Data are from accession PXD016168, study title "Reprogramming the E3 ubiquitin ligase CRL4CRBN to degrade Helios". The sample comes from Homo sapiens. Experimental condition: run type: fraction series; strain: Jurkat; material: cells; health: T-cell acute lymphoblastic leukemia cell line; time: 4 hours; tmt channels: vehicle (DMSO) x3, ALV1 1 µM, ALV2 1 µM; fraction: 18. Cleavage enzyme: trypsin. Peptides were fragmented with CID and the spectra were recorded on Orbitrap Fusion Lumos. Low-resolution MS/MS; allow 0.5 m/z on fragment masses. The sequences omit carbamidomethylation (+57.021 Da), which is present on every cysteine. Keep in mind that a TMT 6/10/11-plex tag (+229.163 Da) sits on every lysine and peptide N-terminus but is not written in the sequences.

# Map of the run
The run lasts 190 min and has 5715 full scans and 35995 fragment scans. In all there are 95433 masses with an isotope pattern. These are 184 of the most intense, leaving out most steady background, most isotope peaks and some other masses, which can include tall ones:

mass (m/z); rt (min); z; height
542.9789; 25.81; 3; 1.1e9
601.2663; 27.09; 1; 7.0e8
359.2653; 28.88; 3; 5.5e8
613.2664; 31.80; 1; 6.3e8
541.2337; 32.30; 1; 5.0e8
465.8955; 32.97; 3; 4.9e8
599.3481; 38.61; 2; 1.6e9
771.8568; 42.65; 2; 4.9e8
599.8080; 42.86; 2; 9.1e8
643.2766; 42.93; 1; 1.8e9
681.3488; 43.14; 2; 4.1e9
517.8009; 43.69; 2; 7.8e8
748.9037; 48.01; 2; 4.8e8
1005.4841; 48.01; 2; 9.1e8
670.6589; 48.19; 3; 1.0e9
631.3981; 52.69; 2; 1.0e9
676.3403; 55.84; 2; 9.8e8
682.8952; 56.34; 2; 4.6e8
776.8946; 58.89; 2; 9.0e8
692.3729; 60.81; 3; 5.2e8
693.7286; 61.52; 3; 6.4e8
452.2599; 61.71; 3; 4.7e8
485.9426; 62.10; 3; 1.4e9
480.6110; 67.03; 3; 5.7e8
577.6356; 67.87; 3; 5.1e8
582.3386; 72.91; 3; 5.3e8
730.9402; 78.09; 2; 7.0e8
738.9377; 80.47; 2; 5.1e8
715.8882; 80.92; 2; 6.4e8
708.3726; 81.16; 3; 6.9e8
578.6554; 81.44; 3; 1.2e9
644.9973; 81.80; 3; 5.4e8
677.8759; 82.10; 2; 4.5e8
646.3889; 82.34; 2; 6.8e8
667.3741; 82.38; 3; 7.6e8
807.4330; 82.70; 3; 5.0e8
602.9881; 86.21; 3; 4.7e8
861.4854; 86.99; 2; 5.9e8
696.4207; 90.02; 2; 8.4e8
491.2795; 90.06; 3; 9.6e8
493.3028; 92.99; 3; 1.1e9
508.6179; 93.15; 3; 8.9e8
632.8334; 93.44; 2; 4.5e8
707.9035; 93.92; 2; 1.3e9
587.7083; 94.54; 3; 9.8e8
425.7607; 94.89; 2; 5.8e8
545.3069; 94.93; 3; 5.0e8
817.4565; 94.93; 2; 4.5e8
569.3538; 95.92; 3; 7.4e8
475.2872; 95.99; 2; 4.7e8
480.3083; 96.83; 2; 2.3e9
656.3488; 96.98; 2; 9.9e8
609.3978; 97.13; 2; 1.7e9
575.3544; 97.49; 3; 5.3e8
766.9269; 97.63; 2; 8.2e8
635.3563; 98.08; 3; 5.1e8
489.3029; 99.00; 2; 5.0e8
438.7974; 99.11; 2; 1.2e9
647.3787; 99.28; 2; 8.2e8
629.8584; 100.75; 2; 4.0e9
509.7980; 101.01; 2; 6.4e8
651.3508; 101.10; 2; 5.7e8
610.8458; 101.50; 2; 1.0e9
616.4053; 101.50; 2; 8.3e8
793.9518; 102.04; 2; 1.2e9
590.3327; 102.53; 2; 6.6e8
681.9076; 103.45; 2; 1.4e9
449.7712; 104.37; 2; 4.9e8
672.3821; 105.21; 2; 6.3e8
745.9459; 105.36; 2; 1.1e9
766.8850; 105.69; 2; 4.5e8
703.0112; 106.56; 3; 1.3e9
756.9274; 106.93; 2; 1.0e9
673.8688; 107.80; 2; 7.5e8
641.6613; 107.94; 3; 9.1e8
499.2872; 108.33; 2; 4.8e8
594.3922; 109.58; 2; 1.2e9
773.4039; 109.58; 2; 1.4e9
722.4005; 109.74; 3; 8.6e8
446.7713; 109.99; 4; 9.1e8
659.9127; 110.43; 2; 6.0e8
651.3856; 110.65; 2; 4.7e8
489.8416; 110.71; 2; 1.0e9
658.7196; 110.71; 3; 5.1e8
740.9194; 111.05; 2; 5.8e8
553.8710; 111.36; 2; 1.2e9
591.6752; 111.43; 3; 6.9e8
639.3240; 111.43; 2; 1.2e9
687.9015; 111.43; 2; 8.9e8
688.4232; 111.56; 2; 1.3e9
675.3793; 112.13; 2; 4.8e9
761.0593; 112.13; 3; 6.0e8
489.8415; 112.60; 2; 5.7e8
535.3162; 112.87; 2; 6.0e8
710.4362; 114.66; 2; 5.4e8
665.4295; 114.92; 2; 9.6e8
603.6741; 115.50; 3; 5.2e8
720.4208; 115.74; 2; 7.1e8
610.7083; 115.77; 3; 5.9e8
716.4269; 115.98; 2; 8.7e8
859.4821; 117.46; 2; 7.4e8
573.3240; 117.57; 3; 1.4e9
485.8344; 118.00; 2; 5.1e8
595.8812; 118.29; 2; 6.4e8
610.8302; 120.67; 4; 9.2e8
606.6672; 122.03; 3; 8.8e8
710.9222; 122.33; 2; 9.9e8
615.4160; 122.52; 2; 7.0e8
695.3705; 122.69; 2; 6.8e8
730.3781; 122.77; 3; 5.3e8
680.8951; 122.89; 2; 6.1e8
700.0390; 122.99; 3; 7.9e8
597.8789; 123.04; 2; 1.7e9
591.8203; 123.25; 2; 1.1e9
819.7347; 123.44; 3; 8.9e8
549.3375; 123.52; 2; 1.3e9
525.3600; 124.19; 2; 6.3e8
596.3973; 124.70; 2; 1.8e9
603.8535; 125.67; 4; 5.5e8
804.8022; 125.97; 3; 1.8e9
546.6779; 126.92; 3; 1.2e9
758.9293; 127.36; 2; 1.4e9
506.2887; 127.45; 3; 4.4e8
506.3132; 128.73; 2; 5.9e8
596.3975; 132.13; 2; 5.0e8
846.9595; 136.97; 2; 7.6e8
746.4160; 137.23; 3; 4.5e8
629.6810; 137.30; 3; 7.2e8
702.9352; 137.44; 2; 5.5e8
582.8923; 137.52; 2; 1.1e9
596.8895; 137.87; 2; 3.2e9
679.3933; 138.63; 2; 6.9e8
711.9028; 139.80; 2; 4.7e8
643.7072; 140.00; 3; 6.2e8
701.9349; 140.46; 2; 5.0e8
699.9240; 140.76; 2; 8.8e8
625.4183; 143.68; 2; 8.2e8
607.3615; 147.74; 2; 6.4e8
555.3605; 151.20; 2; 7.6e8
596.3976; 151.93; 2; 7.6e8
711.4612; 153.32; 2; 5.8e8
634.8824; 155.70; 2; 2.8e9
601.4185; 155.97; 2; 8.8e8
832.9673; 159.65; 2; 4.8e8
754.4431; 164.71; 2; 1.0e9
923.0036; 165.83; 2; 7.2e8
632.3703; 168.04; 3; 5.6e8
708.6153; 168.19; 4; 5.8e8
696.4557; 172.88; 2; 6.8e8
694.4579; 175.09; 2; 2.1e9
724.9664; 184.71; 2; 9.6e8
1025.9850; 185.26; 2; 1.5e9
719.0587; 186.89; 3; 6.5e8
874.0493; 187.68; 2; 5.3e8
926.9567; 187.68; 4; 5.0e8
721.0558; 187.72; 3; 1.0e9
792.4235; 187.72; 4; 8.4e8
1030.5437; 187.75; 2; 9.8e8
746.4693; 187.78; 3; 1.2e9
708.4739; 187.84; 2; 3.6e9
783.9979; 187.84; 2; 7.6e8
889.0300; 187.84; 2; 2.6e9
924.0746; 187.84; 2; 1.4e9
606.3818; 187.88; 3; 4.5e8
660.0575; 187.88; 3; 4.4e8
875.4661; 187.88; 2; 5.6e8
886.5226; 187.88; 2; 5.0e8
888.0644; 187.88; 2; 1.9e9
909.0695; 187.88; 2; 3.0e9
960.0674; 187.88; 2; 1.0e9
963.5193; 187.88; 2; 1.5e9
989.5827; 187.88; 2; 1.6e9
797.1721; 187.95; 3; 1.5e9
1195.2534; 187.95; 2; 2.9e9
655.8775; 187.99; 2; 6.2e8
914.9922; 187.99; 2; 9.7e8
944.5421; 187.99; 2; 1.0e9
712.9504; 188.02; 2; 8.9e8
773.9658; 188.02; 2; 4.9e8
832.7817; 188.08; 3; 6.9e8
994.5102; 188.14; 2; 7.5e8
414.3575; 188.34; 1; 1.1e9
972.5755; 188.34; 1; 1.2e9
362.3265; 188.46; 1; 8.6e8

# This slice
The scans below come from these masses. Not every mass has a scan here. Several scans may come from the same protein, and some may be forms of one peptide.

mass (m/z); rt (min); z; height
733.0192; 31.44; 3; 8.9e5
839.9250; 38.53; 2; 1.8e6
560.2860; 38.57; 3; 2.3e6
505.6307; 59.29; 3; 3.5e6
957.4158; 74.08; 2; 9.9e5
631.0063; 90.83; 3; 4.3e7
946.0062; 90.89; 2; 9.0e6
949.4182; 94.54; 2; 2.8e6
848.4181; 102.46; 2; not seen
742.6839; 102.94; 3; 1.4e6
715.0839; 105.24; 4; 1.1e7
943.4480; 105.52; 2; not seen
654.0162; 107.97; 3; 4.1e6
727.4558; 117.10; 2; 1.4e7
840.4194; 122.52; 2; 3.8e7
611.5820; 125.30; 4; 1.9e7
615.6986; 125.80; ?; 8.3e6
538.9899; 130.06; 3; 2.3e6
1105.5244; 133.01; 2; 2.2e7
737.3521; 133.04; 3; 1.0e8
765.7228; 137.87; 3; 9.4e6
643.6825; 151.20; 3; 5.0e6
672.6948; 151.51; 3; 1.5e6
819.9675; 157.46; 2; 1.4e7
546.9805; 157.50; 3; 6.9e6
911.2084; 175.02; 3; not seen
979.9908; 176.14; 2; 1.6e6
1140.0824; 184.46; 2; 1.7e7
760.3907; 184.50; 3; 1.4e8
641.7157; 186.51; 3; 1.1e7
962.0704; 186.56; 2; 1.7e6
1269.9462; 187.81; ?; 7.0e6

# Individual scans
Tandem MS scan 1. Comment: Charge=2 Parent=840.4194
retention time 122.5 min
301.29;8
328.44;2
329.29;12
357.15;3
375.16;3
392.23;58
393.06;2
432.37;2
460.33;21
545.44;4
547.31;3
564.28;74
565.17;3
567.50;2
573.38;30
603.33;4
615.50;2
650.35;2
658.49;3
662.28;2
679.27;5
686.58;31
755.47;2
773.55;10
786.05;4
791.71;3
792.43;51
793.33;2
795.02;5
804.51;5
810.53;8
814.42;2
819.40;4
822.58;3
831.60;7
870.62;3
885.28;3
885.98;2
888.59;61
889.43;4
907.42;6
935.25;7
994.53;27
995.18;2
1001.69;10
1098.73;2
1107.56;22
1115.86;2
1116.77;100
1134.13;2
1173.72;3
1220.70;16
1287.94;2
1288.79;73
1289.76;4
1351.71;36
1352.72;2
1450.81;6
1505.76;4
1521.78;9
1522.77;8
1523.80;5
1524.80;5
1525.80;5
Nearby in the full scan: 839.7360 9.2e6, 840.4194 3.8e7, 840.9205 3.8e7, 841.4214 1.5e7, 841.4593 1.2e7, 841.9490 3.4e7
Annotated peaks: 392.23 is y3+; 564.28 is y5+; 679.27 is y6+; 792.43 is y7+; 907.42 is y8+; 994.53 is y9+; 1107.56 is y10+; 1220.70 is y11+; 1351.71 is y12+; 329.29 is b1+; 460.33 is b2+; 573.38 is b3+; 686.58 is b4+; 773.55 is b5+; 888.59 is b6+; 1001.69 is b7+; 1116.77 is b8+; 1173.72 is b9+; 1288.79 is b10+; 1505.76 is b12+; 375.16 is y3-NH3+; 547.31 is y5-NH3+; 662.28 is y6-NH3+; 755.47 is b5-H2O+; 870.62 is b6-H2O+; 1098.73 is b8-H2O+; 301.29 is a1+; 432.37 is a2+; 545.44 is a3+; 658.49 is a4+; 831.60 is p-H2O++; 393.06 is y3+ isotope; 565.17 is y5+ isotope; 793.33 is y7+ isotope; 1289.76 is b10+ isotope; 1352.72 is y12+ isotope
Top hit: VMLISDIDGDGCR
Confidence in the match: 0.99
From: KICSTOR complex protein ITFG2 (ITFG2, Q969R8)

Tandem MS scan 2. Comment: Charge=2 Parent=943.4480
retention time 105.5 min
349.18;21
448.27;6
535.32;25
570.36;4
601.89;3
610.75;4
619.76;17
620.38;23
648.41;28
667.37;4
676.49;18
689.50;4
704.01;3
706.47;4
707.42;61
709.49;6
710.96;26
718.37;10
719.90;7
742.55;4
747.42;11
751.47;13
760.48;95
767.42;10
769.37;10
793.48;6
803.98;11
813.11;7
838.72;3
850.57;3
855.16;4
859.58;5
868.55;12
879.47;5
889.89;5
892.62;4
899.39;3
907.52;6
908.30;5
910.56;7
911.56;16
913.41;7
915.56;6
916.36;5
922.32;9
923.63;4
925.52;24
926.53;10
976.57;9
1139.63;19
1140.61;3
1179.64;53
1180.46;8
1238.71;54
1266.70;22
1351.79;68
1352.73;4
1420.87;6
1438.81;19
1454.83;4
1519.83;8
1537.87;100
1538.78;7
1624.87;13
Annotated peaks: 349.18 is y3+; 448.27 is y4+; 535.32 is y5+; 648.41 is y6+; 747.42 is y7+; 910.56 is y8+; 1179.64 is y11+; 1266.70 is y12+; 1454.83 is y14+; 620.38 is b4+; 707.42 is b5+; 976.57 is b8+; 1139.63 is b9+; 1238.71 is b10+; 1351.79 is b11+; 1438.81 is b12+; 1537.87 is b13+; 1624.87 is b14+; 892.62 is y8-H2O+; 689.50 is b5-H2O+; 1420.87 is b12-H2O+; 1519.83 is b13-H2O+; 1140.61 is b9+ isotope; 1180.46 is y11+ isotope; 1352.73 is b11+ isotope; 1538.78 is b13+ isotope
Top hit: DSSTSPGDYVLSVSEN
Confidence in the match: 0.99
From: Adapter molecule crk (CRK, P46108)

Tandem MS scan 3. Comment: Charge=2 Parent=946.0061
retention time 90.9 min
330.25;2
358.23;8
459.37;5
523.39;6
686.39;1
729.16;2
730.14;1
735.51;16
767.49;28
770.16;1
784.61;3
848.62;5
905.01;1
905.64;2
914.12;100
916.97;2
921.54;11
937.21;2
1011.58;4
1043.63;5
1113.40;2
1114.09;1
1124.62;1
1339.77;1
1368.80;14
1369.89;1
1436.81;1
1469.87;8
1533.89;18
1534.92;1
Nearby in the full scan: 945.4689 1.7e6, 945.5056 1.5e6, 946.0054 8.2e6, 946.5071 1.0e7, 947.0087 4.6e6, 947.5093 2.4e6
Annotated peaks: 523.39 is y2+; 848.62 is y5+; 1533.89 is y11+; 358.23 is b1+; 767.49 is b5+; 1043.63 is b7+; 1368.80 is b10+; 1369.89 is b10+ isotope; 1534.92 is y11+ isotope
Top hit: QPPSQFEPLDM(ox)K
Confidence in the match: 0.99
From: DNA replication licensing factor MCM7 (MCM7, P33993)

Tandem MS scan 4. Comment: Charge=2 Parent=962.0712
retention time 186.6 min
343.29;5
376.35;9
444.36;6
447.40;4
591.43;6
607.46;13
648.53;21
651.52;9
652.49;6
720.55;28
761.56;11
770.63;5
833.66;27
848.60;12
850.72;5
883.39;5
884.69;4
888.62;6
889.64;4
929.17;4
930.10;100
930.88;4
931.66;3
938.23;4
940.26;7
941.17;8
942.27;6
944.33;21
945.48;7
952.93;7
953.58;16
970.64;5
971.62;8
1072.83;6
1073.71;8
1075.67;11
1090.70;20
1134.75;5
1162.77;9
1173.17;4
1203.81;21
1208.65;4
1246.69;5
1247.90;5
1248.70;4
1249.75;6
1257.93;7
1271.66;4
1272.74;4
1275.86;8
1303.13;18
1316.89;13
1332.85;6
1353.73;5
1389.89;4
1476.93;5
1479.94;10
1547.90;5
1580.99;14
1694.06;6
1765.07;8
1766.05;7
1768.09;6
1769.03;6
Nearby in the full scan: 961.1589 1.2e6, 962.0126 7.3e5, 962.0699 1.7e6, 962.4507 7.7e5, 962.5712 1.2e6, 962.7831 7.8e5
Annotated peaks: 376.35 is y1+; 447.40 is y2+; 591.43 is y4+; 648.53 is y5+; 761.56 is y6+; 848.60 is y7+; 1090.70 is y9+; 1203.81 is y10+; 1316.89 is y11+; 1479.94 is y12+; 1580.99 is y13+; 343.29 is b1+; 444.36 is b2+; 607.46 is b3+; 720.55 is b4+; 833.66 is b5+; 1075.67 is b7+; 1162.77 is b8+; 1275.86 is b9+; 1332.85 is b10+; 1389.89 is b11+; 1476.93 is b12+; 1547.90 is b13+; 1072.83 is y9-H2O+; 1073.71 is y9-NH3+; 1257.93 is b9-H2O+; 1134.75 is a8+; 1247.90 is a9+
Top hit: LTYLLQNSLGGSAK
Confidence in the match: 0.99
From: Kinesin-like protein KIFC1 (KIFC1, Q9BW19)

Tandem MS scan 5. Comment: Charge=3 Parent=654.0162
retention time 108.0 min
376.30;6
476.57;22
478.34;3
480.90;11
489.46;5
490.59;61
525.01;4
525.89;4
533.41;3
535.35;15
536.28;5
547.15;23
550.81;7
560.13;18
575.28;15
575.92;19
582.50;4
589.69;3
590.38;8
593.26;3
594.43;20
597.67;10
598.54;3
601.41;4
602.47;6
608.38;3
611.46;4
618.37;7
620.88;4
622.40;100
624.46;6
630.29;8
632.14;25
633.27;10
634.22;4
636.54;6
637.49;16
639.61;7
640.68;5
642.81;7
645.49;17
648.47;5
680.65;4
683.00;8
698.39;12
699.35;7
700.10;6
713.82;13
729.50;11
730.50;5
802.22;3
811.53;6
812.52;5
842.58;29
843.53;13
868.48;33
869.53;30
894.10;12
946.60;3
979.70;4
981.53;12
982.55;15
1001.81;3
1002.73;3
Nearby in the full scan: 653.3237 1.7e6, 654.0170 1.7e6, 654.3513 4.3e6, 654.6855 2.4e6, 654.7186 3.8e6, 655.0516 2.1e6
Annotated peaks: 478.34 is y4+; 535.35 is y5+; 698.39 is y6+; 811.53 is y7+; 868.48 is y8+; 981.53 is y9+; 560.13 is y10++; 601.41 is b3+; 729.50 is b4+; 842.58 is b5+; 979.70 is b6+; 490.59 is b6++; 547.15 is b7++; 575.28 is b8++; 632.14 is b9++; 713.82 is b10++; 536.28 is y5+ isotope; 730.50 is b4+ isotope; 843.53 is b5+ isotope
Top hit: ELEQLHLGLYGTSDR
Confidence in the match: 0.99
From: F-box/LRR-repeat protein 6 (FBXL6, Q8N531)

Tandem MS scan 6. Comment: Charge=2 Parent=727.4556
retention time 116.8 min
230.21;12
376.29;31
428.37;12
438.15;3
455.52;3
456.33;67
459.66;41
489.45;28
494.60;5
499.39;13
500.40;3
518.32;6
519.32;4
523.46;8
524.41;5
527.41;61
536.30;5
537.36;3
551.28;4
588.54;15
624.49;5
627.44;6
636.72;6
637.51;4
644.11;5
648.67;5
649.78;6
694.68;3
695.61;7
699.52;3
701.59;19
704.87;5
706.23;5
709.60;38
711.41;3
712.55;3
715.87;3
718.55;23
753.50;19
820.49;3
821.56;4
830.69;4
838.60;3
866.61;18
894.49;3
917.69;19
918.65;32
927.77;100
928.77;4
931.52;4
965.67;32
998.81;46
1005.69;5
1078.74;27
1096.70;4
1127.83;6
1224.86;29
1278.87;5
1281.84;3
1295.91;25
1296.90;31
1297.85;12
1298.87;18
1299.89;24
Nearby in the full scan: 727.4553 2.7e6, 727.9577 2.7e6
Annotated peaks: 376.29 is y1+; 489.45 is y2+; 588.54 is y3+; 701.59 is y4+; 830.69 is y5+; 927.77 is y6+; 998.81 is y7+; 1127.83 is y8+; 456.33 is b2+; 527.41 is b3+; 624.49 is b4+; 753.50 is b5+; 866.61 is b6+; 965.67 is b7+; 1078.74 is b8+; 428.37 is a2+; 499.39 is a3+; 838.60 is a6+; 718.55 is p-H2O++; 928.77 is y6+ isotope
Top hit: PEAPELVLK
Confidence in the match: 0.99
From: Bifunctional 3'-phosphoadenosine 5'-phosphosulfate synthase 1 (PAPSS1, O43252)

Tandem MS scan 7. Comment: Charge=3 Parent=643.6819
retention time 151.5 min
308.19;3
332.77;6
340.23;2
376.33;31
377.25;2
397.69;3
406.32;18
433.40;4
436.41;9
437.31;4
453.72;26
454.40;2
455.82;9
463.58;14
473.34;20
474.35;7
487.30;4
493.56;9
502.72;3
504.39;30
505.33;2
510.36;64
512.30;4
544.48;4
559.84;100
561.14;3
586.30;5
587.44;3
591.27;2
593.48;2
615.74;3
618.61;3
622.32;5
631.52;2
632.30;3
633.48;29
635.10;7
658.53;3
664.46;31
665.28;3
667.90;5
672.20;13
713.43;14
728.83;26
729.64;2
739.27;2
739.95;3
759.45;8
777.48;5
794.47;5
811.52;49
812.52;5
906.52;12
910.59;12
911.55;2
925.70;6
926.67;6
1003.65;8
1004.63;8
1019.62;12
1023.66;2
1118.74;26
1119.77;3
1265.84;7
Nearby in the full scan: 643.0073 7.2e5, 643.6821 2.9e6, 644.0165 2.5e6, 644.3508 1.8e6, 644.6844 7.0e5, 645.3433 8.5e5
Annotated peaks: 376.33 is y1+; 504.39 is y2+; 664.46 is y3+; 332.77 is y3++; 811.52 is y4+; 406.32 is y4++; 910.59 is y5+; 455.82 is y5++; 1023.66 is y6+; 512.30 is y6++; 728.83 is y10++; 473.34 is b3+; 544.48 is b4+; 631.52 is b5+; 759.45 is b6+; 906.52 is b7+; 453.72 is b7++; 1019.62 is b8+; 510.36 is b8++; 1118.74 is b9+; 559.84 is b9++; 1265.84 is b10+; 633.48 is b10++; 713.43 is b11++; 777.48 is b12++; 794.47 is y4-NH3+; 377.25 is y1+ isotope; 474.35 is b3+ isotope; 505.33 is y2+ isotope; 665.28 is y3+ isotope; 812.52 is y4+ isotope; 911.55 is y5+ isotope; 1119.77 is b9+ isotope
Top hit: GDAASQFLVFCQK
Confidence in the match: 0.99
From: Histone-lysine N-methyltransferase NSD2 (NSD2, O96028)

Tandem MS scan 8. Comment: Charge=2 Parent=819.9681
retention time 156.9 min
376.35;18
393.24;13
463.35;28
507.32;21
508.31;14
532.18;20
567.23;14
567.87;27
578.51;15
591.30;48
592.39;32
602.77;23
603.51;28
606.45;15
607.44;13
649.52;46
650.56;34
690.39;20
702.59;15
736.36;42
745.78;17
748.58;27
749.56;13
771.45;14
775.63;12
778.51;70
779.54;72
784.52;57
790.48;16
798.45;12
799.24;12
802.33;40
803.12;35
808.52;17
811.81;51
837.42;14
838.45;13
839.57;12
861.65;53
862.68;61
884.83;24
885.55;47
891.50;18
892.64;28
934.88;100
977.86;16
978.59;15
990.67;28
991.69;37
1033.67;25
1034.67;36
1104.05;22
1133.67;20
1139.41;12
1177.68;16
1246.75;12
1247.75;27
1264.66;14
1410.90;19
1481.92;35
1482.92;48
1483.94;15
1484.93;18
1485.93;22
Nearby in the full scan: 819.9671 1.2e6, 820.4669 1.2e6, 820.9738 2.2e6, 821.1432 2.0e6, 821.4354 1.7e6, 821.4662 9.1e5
Annotated peaks: 376.35 is y1+; 463.35 is y2+; 649.52 is y3+; 748.58 is y4+; 861.65 is y5+; 1033.67 is y7+; 1246.75 is y9+; 393.24 is b1+; 507.32 is b2+; 606.45 is b3+; 778.51 is b5+; 891.50 is b6+; 990.67 is b7+; 578.51 is a3+; 749.56 is y4+ isotope
Top hit: YNVGDLVWSK
Confidence in the match: 0.99
From: Histone-lysine N-methyltransferase NSD2 (NSD2, O96028)

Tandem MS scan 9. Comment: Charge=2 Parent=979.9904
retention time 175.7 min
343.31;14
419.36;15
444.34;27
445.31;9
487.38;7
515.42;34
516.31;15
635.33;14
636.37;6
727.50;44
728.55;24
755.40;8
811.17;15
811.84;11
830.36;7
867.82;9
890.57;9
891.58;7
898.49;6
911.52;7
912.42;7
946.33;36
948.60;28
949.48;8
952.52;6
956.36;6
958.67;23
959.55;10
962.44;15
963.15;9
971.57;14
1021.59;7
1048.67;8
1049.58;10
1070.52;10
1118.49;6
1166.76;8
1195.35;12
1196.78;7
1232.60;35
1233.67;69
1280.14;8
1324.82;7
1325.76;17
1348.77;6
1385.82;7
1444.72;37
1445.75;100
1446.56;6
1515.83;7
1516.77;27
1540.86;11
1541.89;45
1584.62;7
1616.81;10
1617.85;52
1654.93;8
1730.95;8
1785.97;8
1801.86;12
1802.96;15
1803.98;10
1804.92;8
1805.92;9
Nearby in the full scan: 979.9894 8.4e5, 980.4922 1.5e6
Annotated peaks: 419.36 is y3+; 635.33 is y5+; 911.52 is y7+; 1232.60 is y10+; 1444.72 is y12+; 1515.83 is y13+; 1616.81 is y14+; 343.31 is b1+; 444.34 is b2+; 515.42 is b3+; 727.50 is b5+; 890.57 is b6+; 1048.67 is b8+; 1324.82 is b10+; 1540.86 is b12+; 487.38 is a3+; 445.31 is b2+ isotope; 636.37 is y5+ isotope; 728.55 is b5+ isotope
Top hit: LTAPDYSAFETDIMR
Confidence in the match: 0.99
From: Pre-mRNA-splicing factor SPF27 (BCAS2, O75934)

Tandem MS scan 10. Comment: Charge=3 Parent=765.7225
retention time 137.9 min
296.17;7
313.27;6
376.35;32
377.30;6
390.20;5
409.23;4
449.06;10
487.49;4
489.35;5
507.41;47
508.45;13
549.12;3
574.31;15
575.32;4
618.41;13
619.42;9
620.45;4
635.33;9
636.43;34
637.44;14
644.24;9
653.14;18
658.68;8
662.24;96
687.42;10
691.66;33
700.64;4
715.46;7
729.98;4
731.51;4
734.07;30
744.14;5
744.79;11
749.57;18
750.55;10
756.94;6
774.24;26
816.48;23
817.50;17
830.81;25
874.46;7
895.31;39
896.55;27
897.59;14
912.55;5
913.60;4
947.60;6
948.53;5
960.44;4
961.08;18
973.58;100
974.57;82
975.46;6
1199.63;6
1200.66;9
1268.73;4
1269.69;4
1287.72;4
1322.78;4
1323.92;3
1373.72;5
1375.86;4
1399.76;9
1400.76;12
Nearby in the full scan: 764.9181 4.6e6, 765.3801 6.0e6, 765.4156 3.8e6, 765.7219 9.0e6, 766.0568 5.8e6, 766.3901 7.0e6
Annotated peaks: 376.35 is y1+; 507.41 is y2+; 636.43 is y3+; 749.57 is y4+; 896.55 is y5+; 449.06 is y5++; 549.12 is y7++; 1322.78 is y9+; 662.24 is y9++; 874.46 is b6+; 973.58 is b7+; 1199.63 is b9+; 1399.76 is b11+; 700.64 is b11++; 774.24 is b12++; 830.81 is b13++; 895.31 is b14++; 489.35 is y2-H2O+; 618.41 is y3-H2O+; 653.14 is y9-H2O++; 1268.73 is b10-H2O+; 691.66 is b11-H2O++; 644.24 is b10++ or b4+; 377.30 is y1+ isotope; 508.45 is y2+ isotope; 637.44 is y3+ isotope; 750.55 is y4+ isotope; 897.59 is y5+ isotope; 1323.92 is y9+ isotope
Top hit: EVEGDDVPESIM(ox)LEMK
Confidence in the match: 0.99
From: Heterogeneous nuclear ribonucleoprotein U-like protein 2 (HNRNPUL2, Q1KMD3)

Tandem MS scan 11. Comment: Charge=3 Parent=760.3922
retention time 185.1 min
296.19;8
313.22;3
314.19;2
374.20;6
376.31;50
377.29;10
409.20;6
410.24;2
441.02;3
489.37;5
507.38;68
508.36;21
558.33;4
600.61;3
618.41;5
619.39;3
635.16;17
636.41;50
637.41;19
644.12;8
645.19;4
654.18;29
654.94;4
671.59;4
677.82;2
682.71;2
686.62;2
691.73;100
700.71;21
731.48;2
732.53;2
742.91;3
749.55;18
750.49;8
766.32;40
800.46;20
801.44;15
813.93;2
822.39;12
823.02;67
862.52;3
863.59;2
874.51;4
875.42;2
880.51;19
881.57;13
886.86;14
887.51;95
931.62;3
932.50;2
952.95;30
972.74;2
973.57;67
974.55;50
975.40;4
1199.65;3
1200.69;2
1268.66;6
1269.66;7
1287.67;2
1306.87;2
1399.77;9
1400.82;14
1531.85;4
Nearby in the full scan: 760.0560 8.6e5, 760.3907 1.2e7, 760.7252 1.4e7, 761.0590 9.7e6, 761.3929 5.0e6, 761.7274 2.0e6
Relative to scan 10, this peptide measures about 15.99 Da lighter. The peaks in common include that scan's b7+, b9+, b11+, b11++, y1+, y2+, y3+ and y4+. Shifted by that mass, divided by the ion's charge: that scan's b12++ to 766.32, b13++ to 822.39, b14++ to 886.86, y5+ to 880.51, y5++ to 441.02.
Annotated peaks: 376.31 is y1+; 507.38 is y2+; 636.41 is y3+; 749.55 is y4+; 880.51 is y5+; 441.02 is y5++; 1306.87 is y9+; 654.18 is y9++; 874.51 is b6+; 973.57 is b7+; 1199.65 is b9+; 1399.77 is b11+; 700.71 is b11++; 766.32 is b12++; 822.39 is b13++; 886.86 is b14++; 489.37 is y2-H2O+; 618.41 is y3-H2O+; 732.53 is y4-NH3+; 862.52 is y5-H2O+; 1268.66 is b10-H2O+; 691.73 is b11-H2O++; 377.29 is y1+ isotope; 508.36 is y2+ isotope; 637.41 is y3+ isotope; 750.49 is y4+ isotope; 875.42 is b6+ isotope; 881.57 is y5+ isotope; 974.55 is b7+ isotope; 1200.69 is b9+ isotope
Top hit: EVEGDDVPESIMLEMK
Confidence in the match: 0.99
From: Heterogeneous nuclear ribonucleoprotein U-like protein 2 (HNRNPUL2, Q1KMD3)

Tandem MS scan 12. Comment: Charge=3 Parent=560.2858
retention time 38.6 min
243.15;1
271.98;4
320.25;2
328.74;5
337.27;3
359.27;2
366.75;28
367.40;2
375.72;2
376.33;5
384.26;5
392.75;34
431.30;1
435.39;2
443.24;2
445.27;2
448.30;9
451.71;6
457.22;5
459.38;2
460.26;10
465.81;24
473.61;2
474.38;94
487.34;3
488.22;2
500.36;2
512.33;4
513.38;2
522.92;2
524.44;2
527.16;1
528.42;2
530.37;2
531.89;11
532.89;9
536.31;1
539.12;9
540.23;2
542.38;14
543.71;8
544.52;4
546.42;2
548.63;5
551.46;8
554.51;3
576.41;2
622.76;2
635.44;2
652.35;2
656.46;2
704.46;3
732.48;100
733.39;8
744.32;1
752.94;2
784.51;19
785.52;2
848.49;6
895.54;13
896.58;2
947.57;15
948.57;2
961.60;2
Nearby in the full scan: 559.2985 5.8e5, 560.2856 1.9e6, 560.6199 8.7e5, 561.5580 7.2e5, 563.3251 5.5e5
Annotated peaks: 435.39 is y3+; 635.44 is y5+; 732.48 is y6+; 366.75 is y6++; 895.54 is y7+; 448.30 is y7++; 512.33 is y8++; 542.38 is b3+; 656.46 is b4+; 784.51 is b5+; 392.75 is b5++; 947.57 is b6+; 474.38 is b6++; 522.92 is b7++; 752.94 is b11++; 546.42 is y4-H2O+; 733.39 is y6+ isotope; 785.52 is b5+ isotope; 896.58 is y7+ isotope; 948.57 is b6+ isotope
Top hit: SPQNQYPAELM(ox)R
Confidence in the match: 0.99
From: DNA replication licensing factor MCM7 (MCM7, P33993)

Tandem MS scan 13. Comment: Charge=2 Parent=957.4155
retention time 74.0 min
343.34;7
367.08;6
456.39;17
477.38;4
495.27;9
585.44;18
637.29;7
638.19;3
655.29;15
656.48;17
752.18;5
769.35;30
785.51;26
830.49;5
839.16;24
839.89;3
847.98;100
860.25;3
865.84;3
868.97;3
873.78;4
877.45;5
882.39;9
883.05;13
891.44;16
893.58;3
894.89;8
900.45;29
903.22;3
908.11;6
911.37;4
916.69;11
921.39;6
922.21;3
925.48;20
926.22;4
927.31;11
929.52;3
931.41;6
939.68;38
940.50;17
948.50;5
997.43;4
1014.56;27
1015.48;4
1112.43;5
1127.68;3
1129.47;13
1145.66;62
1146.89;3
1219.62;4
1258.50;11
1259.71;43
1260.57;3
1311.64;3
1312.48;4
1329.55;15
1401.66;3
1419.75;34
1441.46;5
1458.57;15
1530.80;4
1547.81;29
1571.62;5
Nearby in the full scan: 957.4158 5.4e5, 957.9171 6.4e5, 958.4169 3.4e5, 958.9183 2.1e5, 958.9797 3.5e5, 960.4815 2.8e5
Annotated peaks: 367.08 is y3+; 495.27 is y4+; 655.29 is y5+; 769.35 is y6+; 1129.47 is y9+; 1258.50 is y10+; 1329.55 is y11+; 1458.57 is y12+; 1571.62 is y13+; 343.34 is b1+; 456.39 is b2+; 585.44 is b3+; 656.48 is b4+; 785.51 is b5+; 1145.66 is b8+; 1259.71 is b9+; 1419.75 is b10+; 1547.81 is b11+; 477.38 is y4-H2O+; 637.29 is y5-H2O+; 882.39 is y7-H2O+; 997.43 is y8-NH3+; 1112.43 is y9-NH3+; 1311.64 is y11-H2O+; 1312.48 is y11-NH3+; 1441.46 is y12-NH3+; 1127.68 is b8-H2O+; 1401.66 is b10-H2O+; 1530.80 is b11-NH3+; 900.45 is y7+ or b6+; 1014.56 is b7+ or y8+; 948.50 is p-H2O++; 1260.57 is b9+ isotope
Top hit: LIEAEDNMNCQM(ox)SN
Confidence in the match: 0.99
From: Small nuclear ribonucleoprotein Sm D3 (SNRPD3, P62318)

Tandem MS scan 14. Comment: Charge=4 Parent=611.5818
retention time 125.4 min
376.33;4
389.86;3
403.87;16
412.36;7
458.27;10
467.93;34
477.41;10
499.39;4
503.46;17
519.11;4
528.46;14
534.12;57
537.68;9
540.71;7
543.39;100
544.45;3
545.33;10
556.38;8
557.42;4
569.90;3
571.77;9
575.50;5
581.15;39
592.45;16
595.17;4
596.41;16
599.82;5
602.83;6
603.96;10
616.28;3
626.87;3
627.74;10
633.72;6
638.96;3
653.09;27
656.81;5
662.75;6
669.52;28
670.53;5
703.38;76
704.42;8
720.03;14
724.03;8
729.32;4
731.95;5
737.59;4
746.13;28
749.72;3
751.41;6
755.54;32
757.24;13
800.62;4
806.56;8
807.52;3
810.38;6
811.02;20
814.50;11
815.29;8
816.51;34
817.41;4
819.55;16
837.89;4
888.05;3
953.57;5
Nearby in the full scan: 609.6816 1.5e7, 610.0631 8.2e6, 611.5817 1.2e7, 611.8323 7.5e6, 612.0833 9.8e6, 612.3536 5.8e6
Annotated peaks: 458.27 is y4+; 545.33 is y5+; 616.28 is y6+; 703.38 is y7+; 816.51 is y8+; 953.57 is y9+; 477.41 is y9++; 626.87 is y11++; 720.03 is y13++; 755.54 is y14++; 819.55 is y15++; 888.05 is y16++; 592.45 is y16+++; 556.38 is b3+; 669.52 is b4+; 806.56 is b5+; 403.87 is b5++; 467.93 is b6++; 503.46 is b7++; 596.41 is b9++; 653.09 is b10++; 746.13 is b11++; 814.50 is b12++; 543.39 is b12+++; 581.15 is b13+++; 757.24 is b19+++; 528.46 is a3+; 670.53 is b4+ isotope; 704.42 is y7+ isotope; 807.52 is b5+ isotope; 817.41 is y8+ isotope
Top hit: NVLLHQAGEIWHISASPADR
Confidence in the match: 0.99
From: EARP and GARP complex-interacting protein 1 (EIPR1, Q53HC9)

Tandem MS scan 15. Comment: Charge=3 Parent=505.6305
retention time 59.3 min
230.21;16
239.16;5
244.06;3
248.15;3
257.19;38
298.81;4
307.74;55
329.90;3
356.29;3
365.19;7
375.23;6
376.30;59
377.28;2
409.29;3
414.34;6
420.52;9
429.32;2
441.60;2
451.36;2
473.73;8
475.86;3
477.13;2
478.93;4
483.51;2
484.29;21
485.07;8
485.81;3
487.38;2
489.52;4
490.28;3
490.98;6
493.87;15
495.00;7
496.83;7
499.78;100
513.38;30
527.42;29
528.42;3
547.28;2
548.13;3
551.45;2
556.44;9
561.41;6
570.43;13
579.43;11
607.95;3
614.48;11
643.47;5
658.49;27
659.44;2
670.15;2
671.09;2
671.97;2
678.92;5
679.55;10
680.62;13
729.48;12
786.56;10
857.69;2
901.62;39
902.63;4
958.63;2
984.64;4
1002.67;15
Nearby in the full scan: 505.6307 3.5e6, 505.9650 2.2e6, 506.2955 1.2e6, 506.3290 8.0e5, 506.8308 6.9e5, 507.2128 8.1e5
Annotated peaks: 376.30 is y1+; 513.38 is y2+; 257.19 is y2++; 614.48 is y3+; 307.74 is y3++; 729.48 is y4+; 429.32 is y5++; 551.45 is y7++; 607.95 is y8++; 414.34 is b2+; 527.42 is b3+; 658.49 is b4+; 786.56 is b5+; 901.62 is b6+; 451.36 is b6++; 1002.67 is b7+; 570.43 is b8++; 420.52 is y5-H2O++; 984.64 is b7-H2O+; 499.78 is p-H2O+++; 377.28 is y1+ isotope; 528.42 is b3+ isotope; 659.44 is b4+ isotope; 902.63 is b6+ isotope
Top hit: ALLMQDTHK
Confidence in the match: 0.99
From: Bifunctional 3'-phosphoadenosine 5'-phosphosulfate synthase 1 (PAPSS1, O43252)

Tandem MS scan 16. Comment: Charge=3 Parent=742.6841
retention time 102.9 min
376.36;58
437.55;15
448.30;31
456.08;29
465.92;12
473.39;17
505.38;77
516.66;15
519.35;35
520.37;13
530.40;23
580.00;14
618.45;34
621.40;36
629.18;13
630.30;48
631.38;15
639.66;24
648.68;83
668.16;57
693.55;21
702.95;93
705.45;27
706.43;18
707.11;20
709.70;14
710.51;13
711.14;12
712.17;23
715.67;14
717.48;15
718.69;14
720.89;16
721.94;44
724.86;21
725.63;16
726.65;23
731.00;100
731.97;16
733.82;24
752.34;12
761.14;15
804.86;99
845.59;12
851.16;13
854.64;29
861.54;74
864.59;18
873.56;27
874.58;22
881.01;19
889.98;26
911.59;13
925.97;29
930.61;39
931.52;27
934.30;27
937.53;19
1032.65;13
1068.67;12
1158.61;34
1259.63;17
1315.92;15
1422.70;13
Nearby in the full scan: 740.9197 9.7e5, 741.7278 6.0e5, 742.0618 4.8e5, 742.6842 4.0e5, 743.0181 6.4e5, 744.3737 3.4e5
Annotated peaks: 376.36 is y1+; 618.45 is y3+; 1068.67 is y7+; 648.68 is y9++; 668.16 is b3+; 930.61 is b5+; 1158.61 is b7+; 580.00 is b7++; 1259.63 is b8+; 630.30 is b8++; 1422.70 is b9+; 712.17 is b9++; 925.97 is b13++; 621.40 is b8-H2O++; 702.95 is b9-H2O++; 505.38 is y2+ or b2+; 804.86 is b11++ or y5+; 861.54 is y12++ or b12++; 931.52 is b5+ isotope
Top hit: CDYM(ox)DEVTYGELEK
Confidence in the match: 0.99
From: Heterogeneous nuclear ribonucleoprotein U-like protein 2 (HNRNPUL2, Q1KMD3)

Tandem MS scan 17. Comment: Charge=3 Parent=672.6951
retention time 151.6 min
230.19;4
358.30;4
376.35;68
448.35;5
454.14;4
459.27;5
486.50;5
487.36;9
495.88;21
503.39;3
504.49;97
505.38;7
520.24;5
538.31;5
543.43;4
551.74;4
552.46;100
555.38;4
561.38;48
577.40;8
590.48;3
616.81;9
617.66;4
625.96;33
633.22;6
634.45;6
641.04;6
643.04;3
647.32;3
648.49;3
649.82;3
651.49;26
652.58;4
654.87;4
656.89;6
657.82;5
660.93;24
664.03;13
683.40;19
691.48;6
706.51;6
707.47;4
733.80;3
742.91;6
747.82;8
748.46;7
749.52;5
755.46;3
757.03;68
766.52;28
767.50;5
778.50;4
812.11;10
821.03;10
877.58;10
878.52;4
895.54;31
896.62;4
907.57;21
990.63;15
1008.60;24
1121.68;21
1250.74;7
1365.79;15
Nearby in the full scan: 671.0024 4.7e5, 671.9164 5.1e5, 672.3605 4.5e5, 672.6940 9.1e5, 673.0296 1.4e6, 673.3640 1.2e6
Annotated peaks: 376.35 is y1+; 504.49 is y2+; 651.49 is y3+; 766.52 is y4+; 895.54 is y5+; 448.35 is y5++; 555.38 is y7++; 577.40 is b3+; 691.48 is b4+; 778.50 is b5+; 907.57 is b6+; 1121.68 is b8+; 561.38 is b8++; 1250.74 is b9+; 625.96 is b9++; 1365.79 is b10+; 683.40 is b10++; 757.03 is b11++; 821.03 is b12++; 358.30 is y1-H2O+; 487.36 is y2-NH3+; 634.45 is y3-NH3+; 877.58 is y5-H2O+; 552.46 is b8-H2O++; 616.81 is b9-H2O++; 812.11 is b12-H2O++; 495.88 is b7-H2O++ or y6-H2O++; 990.63 is b7-H2O+ or y6-H2O+; 1008.60 is y6+ or b7+; 505.38 is y2+ isotope; 652.58 is y3+ isotope; 767.50 is y4+ isotope; 896.62 is y5+ isotope
Top hit: SFINSETIEDFQK
Confidence in the match: 0.99
From: Zinc finger protein 518B (ZNF518B, Q9C0D4)

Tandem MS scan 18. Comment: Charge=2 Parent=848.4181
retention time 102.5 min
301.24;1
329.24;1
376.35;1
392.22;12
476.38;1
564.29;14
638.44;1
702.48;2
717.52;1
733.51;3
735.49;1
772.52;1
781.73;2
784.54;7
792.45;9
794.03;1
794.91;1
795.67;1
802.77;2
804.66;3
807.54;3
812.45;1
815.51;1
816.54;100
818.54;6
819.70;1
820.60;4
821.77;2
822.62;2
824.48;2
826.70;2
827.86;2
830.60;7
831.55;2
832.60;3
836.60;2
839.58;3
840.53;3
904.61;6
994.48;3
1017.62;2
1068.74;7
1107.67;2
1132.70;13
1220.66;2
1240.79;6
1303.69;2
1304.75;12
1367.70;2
Compared with scan 1, this peptide measures about 16.00 Da heavier. Recurring here: scan 1's y3+, y5+, y7+ and y9+. Moved by the same mass: scan 1's b2+ to 476.38, b6+ to 904.61, b7+ to 1017.62, b8+ to 1132.70, b10+ to 1304.75.
Annotated peaks: 392.22 is y3+; 564.29 is y5+; 792.45 is y7+; 994.48 is y9+; 476.38 is b2+; 904.61 is b6+; 1017.62 is b7+; 1132.70 is b8+; 1304.75 is b10+; 839.58 is p-H2O++
Top hit: VM(ox)LISDIDGDGCR
Confidence in the match: 0.99
From: KICSTOR complex protein ITFG2 (ITFG2, Q969R8)

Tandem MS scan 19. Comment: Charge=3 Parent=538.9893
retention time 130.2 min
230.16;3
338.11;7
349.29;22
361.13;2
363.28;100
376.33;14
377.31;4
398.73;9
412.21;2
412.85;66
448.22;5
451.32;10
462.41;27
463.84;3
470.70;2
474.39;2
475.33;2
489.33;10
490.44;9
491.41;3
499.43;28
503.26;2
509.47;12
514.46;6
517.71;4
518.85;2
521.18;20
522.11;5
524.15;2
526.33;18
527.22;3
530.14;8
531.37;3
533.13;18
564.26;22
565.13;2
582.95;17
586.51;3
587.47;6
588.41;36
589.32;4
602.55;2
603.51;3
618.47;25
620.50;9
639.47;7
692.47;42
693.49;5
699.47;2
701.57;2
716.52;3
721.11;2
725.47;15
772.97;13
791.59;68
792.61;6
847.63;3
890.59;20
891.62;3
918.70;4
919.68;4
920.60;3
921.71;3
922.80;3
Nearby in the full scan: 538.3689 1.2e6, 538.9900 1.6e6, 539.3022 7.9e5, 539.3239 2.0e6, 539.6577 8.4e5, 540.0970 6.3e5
Annotated peaks: 451.32 is y3+; 564.26 is y4+; 692.47 is y5+; 791.59 is y6+; 890.59 is y7+; 588.41 is b4+; 725.47 is b5+; 363.28 is b5++; 412.85 is b6++; 462.41 is b7++; 526.33 is b8++; 582.95 is b9++; 639.47 is b10++; 721.11 is b11++; 533.13 is p-H2O+++; 565.13 is y4+ isotope; 589.32 is b4+ isotope; 693.49 is y5+ isotope; 792.61 is y6+ isotope; 891.62 is y7+ isotope
Top hit: TSIGHVVQLLYR
Confidence in the match: 0.99
From: Roquin-1 (RC3H1, Q5TC82) (or a close relative)

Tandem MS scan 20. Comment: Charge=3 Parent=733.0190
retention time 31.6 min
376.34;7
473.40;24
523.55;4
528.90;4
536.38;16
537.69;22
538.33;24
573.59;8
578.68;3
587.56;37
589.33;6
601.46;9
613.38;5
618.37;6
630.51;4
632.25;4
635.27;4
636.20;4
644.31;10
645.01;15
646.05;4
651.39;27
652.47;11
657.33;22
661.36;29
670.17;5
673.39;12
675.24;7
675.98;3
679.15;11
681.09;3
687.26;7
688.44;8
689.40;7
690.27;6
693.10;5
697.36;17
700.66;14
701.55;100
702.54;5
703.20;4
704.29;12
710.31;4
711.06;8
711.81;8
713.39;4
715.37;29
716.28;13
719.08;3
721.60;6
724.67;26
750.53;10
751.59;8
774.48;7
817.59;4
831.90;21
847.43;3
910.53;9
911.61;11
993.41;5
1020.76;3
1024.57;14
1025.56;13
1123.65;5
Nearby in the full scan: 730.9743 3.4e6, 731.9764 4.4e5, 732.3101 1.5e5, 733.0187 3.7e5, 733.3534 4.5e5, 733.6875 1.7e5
Annotated peaks: 376.34 is y1+; 536.38 is y2+; 651.39 is y3+; 750.53 is y4+; 910.53 is y5+; 1024.57 is y6+; 1123.65 is y7+; 573.59 is y12+++; 688.44 is b4+; 817.59 is b5+; 473.40 is b6++; 537.69 is b7++; 587.56 is b8++; 644.31 is b9++; 724.67 is b10++; 911.61 is b13++; 715.37 is b10-H2O++; 652.47 is y3+ isotope
Top hit: YSAHEQEVNCVDCK
Confidence in the match: 0.99
From: F-box/WD repeat-containing protein 4 (FBXW4, P57775)

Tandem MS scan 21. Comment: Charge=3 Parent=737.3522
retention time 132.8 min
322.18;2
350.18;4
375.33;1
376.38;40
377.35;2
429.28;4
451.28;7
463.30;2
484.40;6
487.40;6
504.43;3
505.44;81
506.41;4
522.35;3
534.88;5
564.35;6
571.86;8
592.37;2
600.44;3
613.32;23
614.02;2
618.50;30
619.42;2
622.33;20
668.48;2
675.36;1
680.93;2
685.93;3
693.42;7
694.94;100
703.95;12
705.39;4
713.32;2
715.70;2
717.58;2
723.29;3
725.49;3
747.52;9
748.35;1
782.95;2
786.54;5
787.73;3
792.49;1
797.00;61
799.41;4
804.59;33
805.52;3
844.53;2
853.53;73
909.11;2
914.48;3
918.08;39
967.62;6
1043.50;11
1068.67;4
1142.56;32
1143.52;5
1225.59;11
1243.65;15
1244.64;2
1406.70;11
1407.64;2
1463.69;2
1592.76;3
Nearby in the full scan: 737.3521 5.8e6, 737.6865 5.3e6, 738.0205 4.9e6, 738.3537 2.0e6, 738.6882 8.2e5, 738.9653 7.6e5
Relative to scan 16, the neutral mass is about 16.00 Da lighter. Recurring here: scan 16's b3+, y1+, y3+ and y7+. Shifted by that mass, divided by the ion's charge: that scan's b5+ to 914.48, b7+ to 1142.56, b7++ to 571.86, b8+ to 1243.65, b8++ to 622.33.
Annotated peaks: 376.38 is y1+; 505.44 is y2+; 618.50 is y3+; 747.52 is y4+; 804.59 is y5+; 967.62 is y6+; 484.40 is y6++; 1068.67 is y7+; 534.88 is y7++; 668.48 is b3+; 799.41 is b4+; 914.48 is b5+; 1043.50 is b6+; 1142.56 is b7+; 571.86 is b7++; 1243.65 is b8+; 622.33 is b8++; 1406.70 is b9+; 703.95 is b9++; 1463.69 is b10+; 1592.76 is b11+; 797.00 is b11++; 918.08 is b13++; 600.44 is y3-H2O+; 786.54 is y5-H2O+; 1225.59 is b8-H2O+; 613.32 is b8-H2O++; 694.94 is b9-H2O++; 909.11 is b13-H2O++; 853.53 is y12++ or b12++; 377.35 is y1+ isotope; 506.41 is y2+ isotope; 619.42 is y3+ isotope; 748.35 is y4+ isotope; 787.73 is y5-H2O+ isotope; 805.52 is y5+ isotope; 1143.52 is b7+ isotope; 1244.64 is b8+ isotope; 1407.64 is b9+ isotope
Top hit: CDYMDEVTYGELEK
Confidence in the match: 0.99
From: Heterogeneous nuclear ribonucleoprotein U-like protein 2 (HNRNPUL2, Q1KMD3)

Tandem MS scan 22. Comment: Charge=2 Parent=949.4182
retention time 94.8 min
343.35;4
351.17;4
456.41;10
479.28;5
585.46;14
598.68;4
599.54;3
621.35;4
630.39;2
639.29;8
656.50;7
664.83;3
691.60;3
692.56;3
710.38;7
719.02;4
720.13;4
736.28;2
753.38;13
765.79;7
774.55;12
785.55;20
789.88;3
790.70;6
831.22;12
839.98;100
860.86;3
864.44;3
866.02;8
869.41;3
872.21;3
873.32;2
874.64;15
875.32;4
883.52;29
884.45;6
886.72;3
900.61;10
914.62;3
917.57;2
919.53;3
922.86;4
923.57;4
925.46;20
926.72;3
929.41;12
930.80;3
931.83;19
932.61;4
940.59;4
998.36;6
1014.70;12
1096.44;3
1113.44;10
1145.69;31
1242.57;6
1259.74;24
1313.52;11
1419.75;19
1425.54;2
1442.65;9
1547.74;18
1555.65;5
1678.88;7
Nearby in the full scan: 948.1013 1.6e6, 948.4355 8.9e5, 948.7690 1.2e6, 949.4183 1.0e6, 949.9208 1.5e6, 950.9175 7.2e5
Relative to scan 13, the neutral mass is about 15.99 Da lighter. Shared peaks include that scan's b2+, b3+, b4+, b5+, b8+, b9+, b10+ and b11+. Moved by the same mass: that scan's y3+ to 351.17, y4+ to 479.28, y5+ to 639.29, y6+ to 753.38, y9+ to 1113.44.
Annotated peaks: 351.17 is y3+; 479.28 is y4+; 639.29 is y5+; 753.38 is y6+; 998.36 is y8+; 1113.44 is y9+; 1313.52 is y11+; 1442.65 is y12+; 1555.65 is y13+; 343.35 is b1+; 456.41 is b2+; 585.46 is b3+; 656.50 is b4+; 785.55 is b5+; 900.61 is b6+; 1014.70 is b7+; 1145.69 is b8+; 1259.74 is b9+; 1419.75 is b10+; 1547.74 is b11+; 1678.88 is b12+; 621.35 is y5-H2O+; 736.28 is y6-NH3+; 1096.44 is y9-NH3+; 1425.54 is y12-NH3+; 883.52 is b6-NH3+; 940.59 is p-H2O++
Top hit: LIEAEDNMNCQMSN
Confidence in the match: 0.99
From: Small nuclear ribonucleoprotein Sm D3 (SNRPD3, P62318)

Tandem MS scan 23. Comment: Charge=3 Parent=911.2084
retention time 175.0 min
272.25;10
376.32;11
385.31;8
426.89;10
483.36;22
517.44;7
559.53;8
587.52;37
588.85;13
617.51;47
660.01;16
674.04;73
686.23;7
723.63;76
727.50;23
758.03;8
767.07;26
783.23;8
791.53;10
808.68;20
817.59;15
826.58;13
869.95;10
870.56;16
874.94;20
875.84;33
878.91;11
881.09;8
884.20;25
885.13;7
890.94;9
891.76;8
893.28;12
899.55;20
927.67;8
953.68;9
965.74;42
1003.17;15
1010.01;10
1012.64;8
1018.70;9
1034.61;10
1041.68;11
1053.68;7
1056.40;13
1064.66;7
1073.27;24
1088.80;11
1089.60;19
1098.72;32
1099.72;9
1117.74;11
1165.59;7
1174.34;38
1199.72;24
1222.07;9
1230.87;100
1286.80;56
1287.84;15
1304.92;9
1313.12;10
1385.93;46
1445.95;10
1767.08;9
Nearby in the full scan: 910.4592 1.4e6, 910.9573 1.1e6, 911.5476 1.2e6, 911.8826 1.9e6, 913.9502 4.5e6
Annotated peaks: 272.25 is y2+; 385.31 is y3+; 727.50 is y6+; 826.58 is y7+; 927.67 is y8+; 1041.68 is y9+; 1098.72 is y10+; 1199.72 is y11+; 1286.80 is y12+; 1385.93 is y13+; 1767.08 is y17+; 884.20 is y17++; 1073.27 is y21++; 587.52 is b1+; 426.89 is b4++; 965.74 is b5+; 483.36 is b5++; 588.85 is b7++; 617.51 is b8++; 674.04 is b9++; 1445.95 is b10+; 723.63 is b10++; 767.07 is b11++; 817.59 is b12++; 953.68 is b15++; 1003.17 is b16++; 1053.68 is b17++; 1117.74 is b18++; 1174.34 is b19++; 1230.87 is b20++; 758.03 is b11-H2O++; 559.53 is a1+; 1099.72 is y10+ isotope; 1287.84 is y12+ isotope
Top hit: KPPALPNGIVSTGNTVTQLIPR
Confidence in the match: 0.90
From: Roquin-1 (RC3H1, Q5TC82)

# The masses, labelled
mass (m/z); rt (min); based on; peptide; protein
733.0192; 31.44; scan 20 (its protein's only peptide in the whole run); YSAHEQEVNCVDCK; FBXW4 (rests on one peptide)
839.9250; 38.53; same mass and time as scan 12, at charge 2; SPQNQYPAELM(ox)R; MCM7
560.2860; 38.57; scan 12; SPQNQYPAELM(ox)R; MCM7
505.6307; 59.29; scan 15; ALLMQDTHK; PAPSS1
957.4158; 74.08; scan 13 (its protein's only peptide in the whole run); LIEAEDNMNCQM(ox)SN; SNRPD3 (rests on one peptide)
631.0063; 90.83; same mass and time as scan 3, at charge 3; QPPSQFEPLDM(ox)K; MCM7
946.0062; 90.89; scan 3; QPPSQFEPLDM(ox)K; MCM7
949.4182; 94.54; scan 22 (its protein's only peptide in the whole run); LIEAEDNMNCQMSN; SNRPD3 (rests on one peptide)
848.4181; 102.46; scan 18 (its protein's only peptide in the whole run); VM(ox)LISDIDGDGCR; ITFG2 (rests on one peptide)
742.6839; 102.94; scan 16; CDYM(ox)DEVTYGELEK; HNRNPUL2
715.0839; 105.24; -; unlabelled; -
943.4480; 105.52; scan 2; DSSTSPGDYVLSVSEN; CRK
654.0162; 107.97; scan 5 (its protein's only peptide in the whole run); ELEQLHLGLYGTSDR; FBXL6 (rests on one peptide)
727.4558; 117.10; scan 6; PEAPELVLK; PAPSS1
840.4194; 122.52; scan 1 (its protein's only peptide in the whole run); VMLISDIDGDGCR; ITFG2 (rests on one peptide)
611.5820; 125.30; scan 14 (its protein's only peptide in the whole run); NVLLHQAGEIWHISASPADR; EIPR1 (rests on one peptide)
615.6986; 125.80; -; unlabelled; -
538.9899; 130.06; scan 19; TSIGHVVQLLYR; RC3H1 (or a close relative)
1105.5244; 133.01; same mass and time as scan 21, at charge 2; CDYMDEVTYGELEK; HNRNPUL2
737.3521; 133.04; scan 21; CDYMDEVTYGELEK; HNRNPUL2
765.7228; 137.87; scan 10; EVEGDDVPESIM(ox)LEMK; HNRNPUL2
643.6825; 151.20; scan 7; GDAASQFLVFCQK; NSD2
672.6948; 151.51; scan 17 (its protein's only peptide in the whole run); SFINSETIEDFQK; ZNF518B (rests on one peptide)
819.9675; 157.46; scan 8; YNVGDLVWSK; NSD2
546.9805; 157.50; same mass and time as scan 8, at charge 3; YNVGDLVWSK; NSD2
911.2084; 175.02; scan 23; KPPALPNGIVSTGNTVTQLIPR; RC3H1
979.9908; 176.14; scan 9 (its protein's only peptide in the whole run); LTAPDYSAFETDIMR; BCAS2 (rests on one peptide)
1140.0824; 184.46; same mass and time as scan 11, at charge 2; EVEGDDVPESIMLEMK; HNRNPUL2
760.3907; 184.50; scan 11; EVEGDDVPESIMLEMK; HNRNPUL2
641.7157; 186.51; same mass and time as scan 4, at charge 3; LTYLLQNSLGGSAK; KIFC1
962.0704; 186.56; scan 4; LTYLLQNSLGGSAK; KIFC1
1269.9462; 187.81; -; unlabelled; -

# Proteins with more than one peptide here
- Scans 3 and 12: 2 peptides of DNA replication licensing factor MCM7 (MCM7, P33993). These scans cover residues 121-132 and 546-557 of its 719 residues.
- Scans 6 and 15: 2 peptides of Bifunctional 3'-phosphoadenosine 5'-phosphosulfate synthase 1 (PAPSS1, O43252). These scans cover residues 195-203 and 429-437 of its 624 residues.
- Scans 7 and 8: 2 peptides of Histone-lysine N-methyltransferase NSD2 (NSD2, O96028). These scans cover residues 220-229 and 454-466 of its 1365 residues.
- Scans 10, 11, 16 and 21: 2 peptides of Heterogeneous nuclear ribonucleoprotein U-like protein 2 (HNRNPUL2, Q1KMD3). These scans cover residues 578-593 and 602-615 of its 747 residues.
- Scans 19 and 23: 2 peptides of Roquin-1 (RC3H1, Q5TC82). These scans cover residues 240-251 and 489-510 of its 1133 residues. 1 of the peptides could also come from a close relative.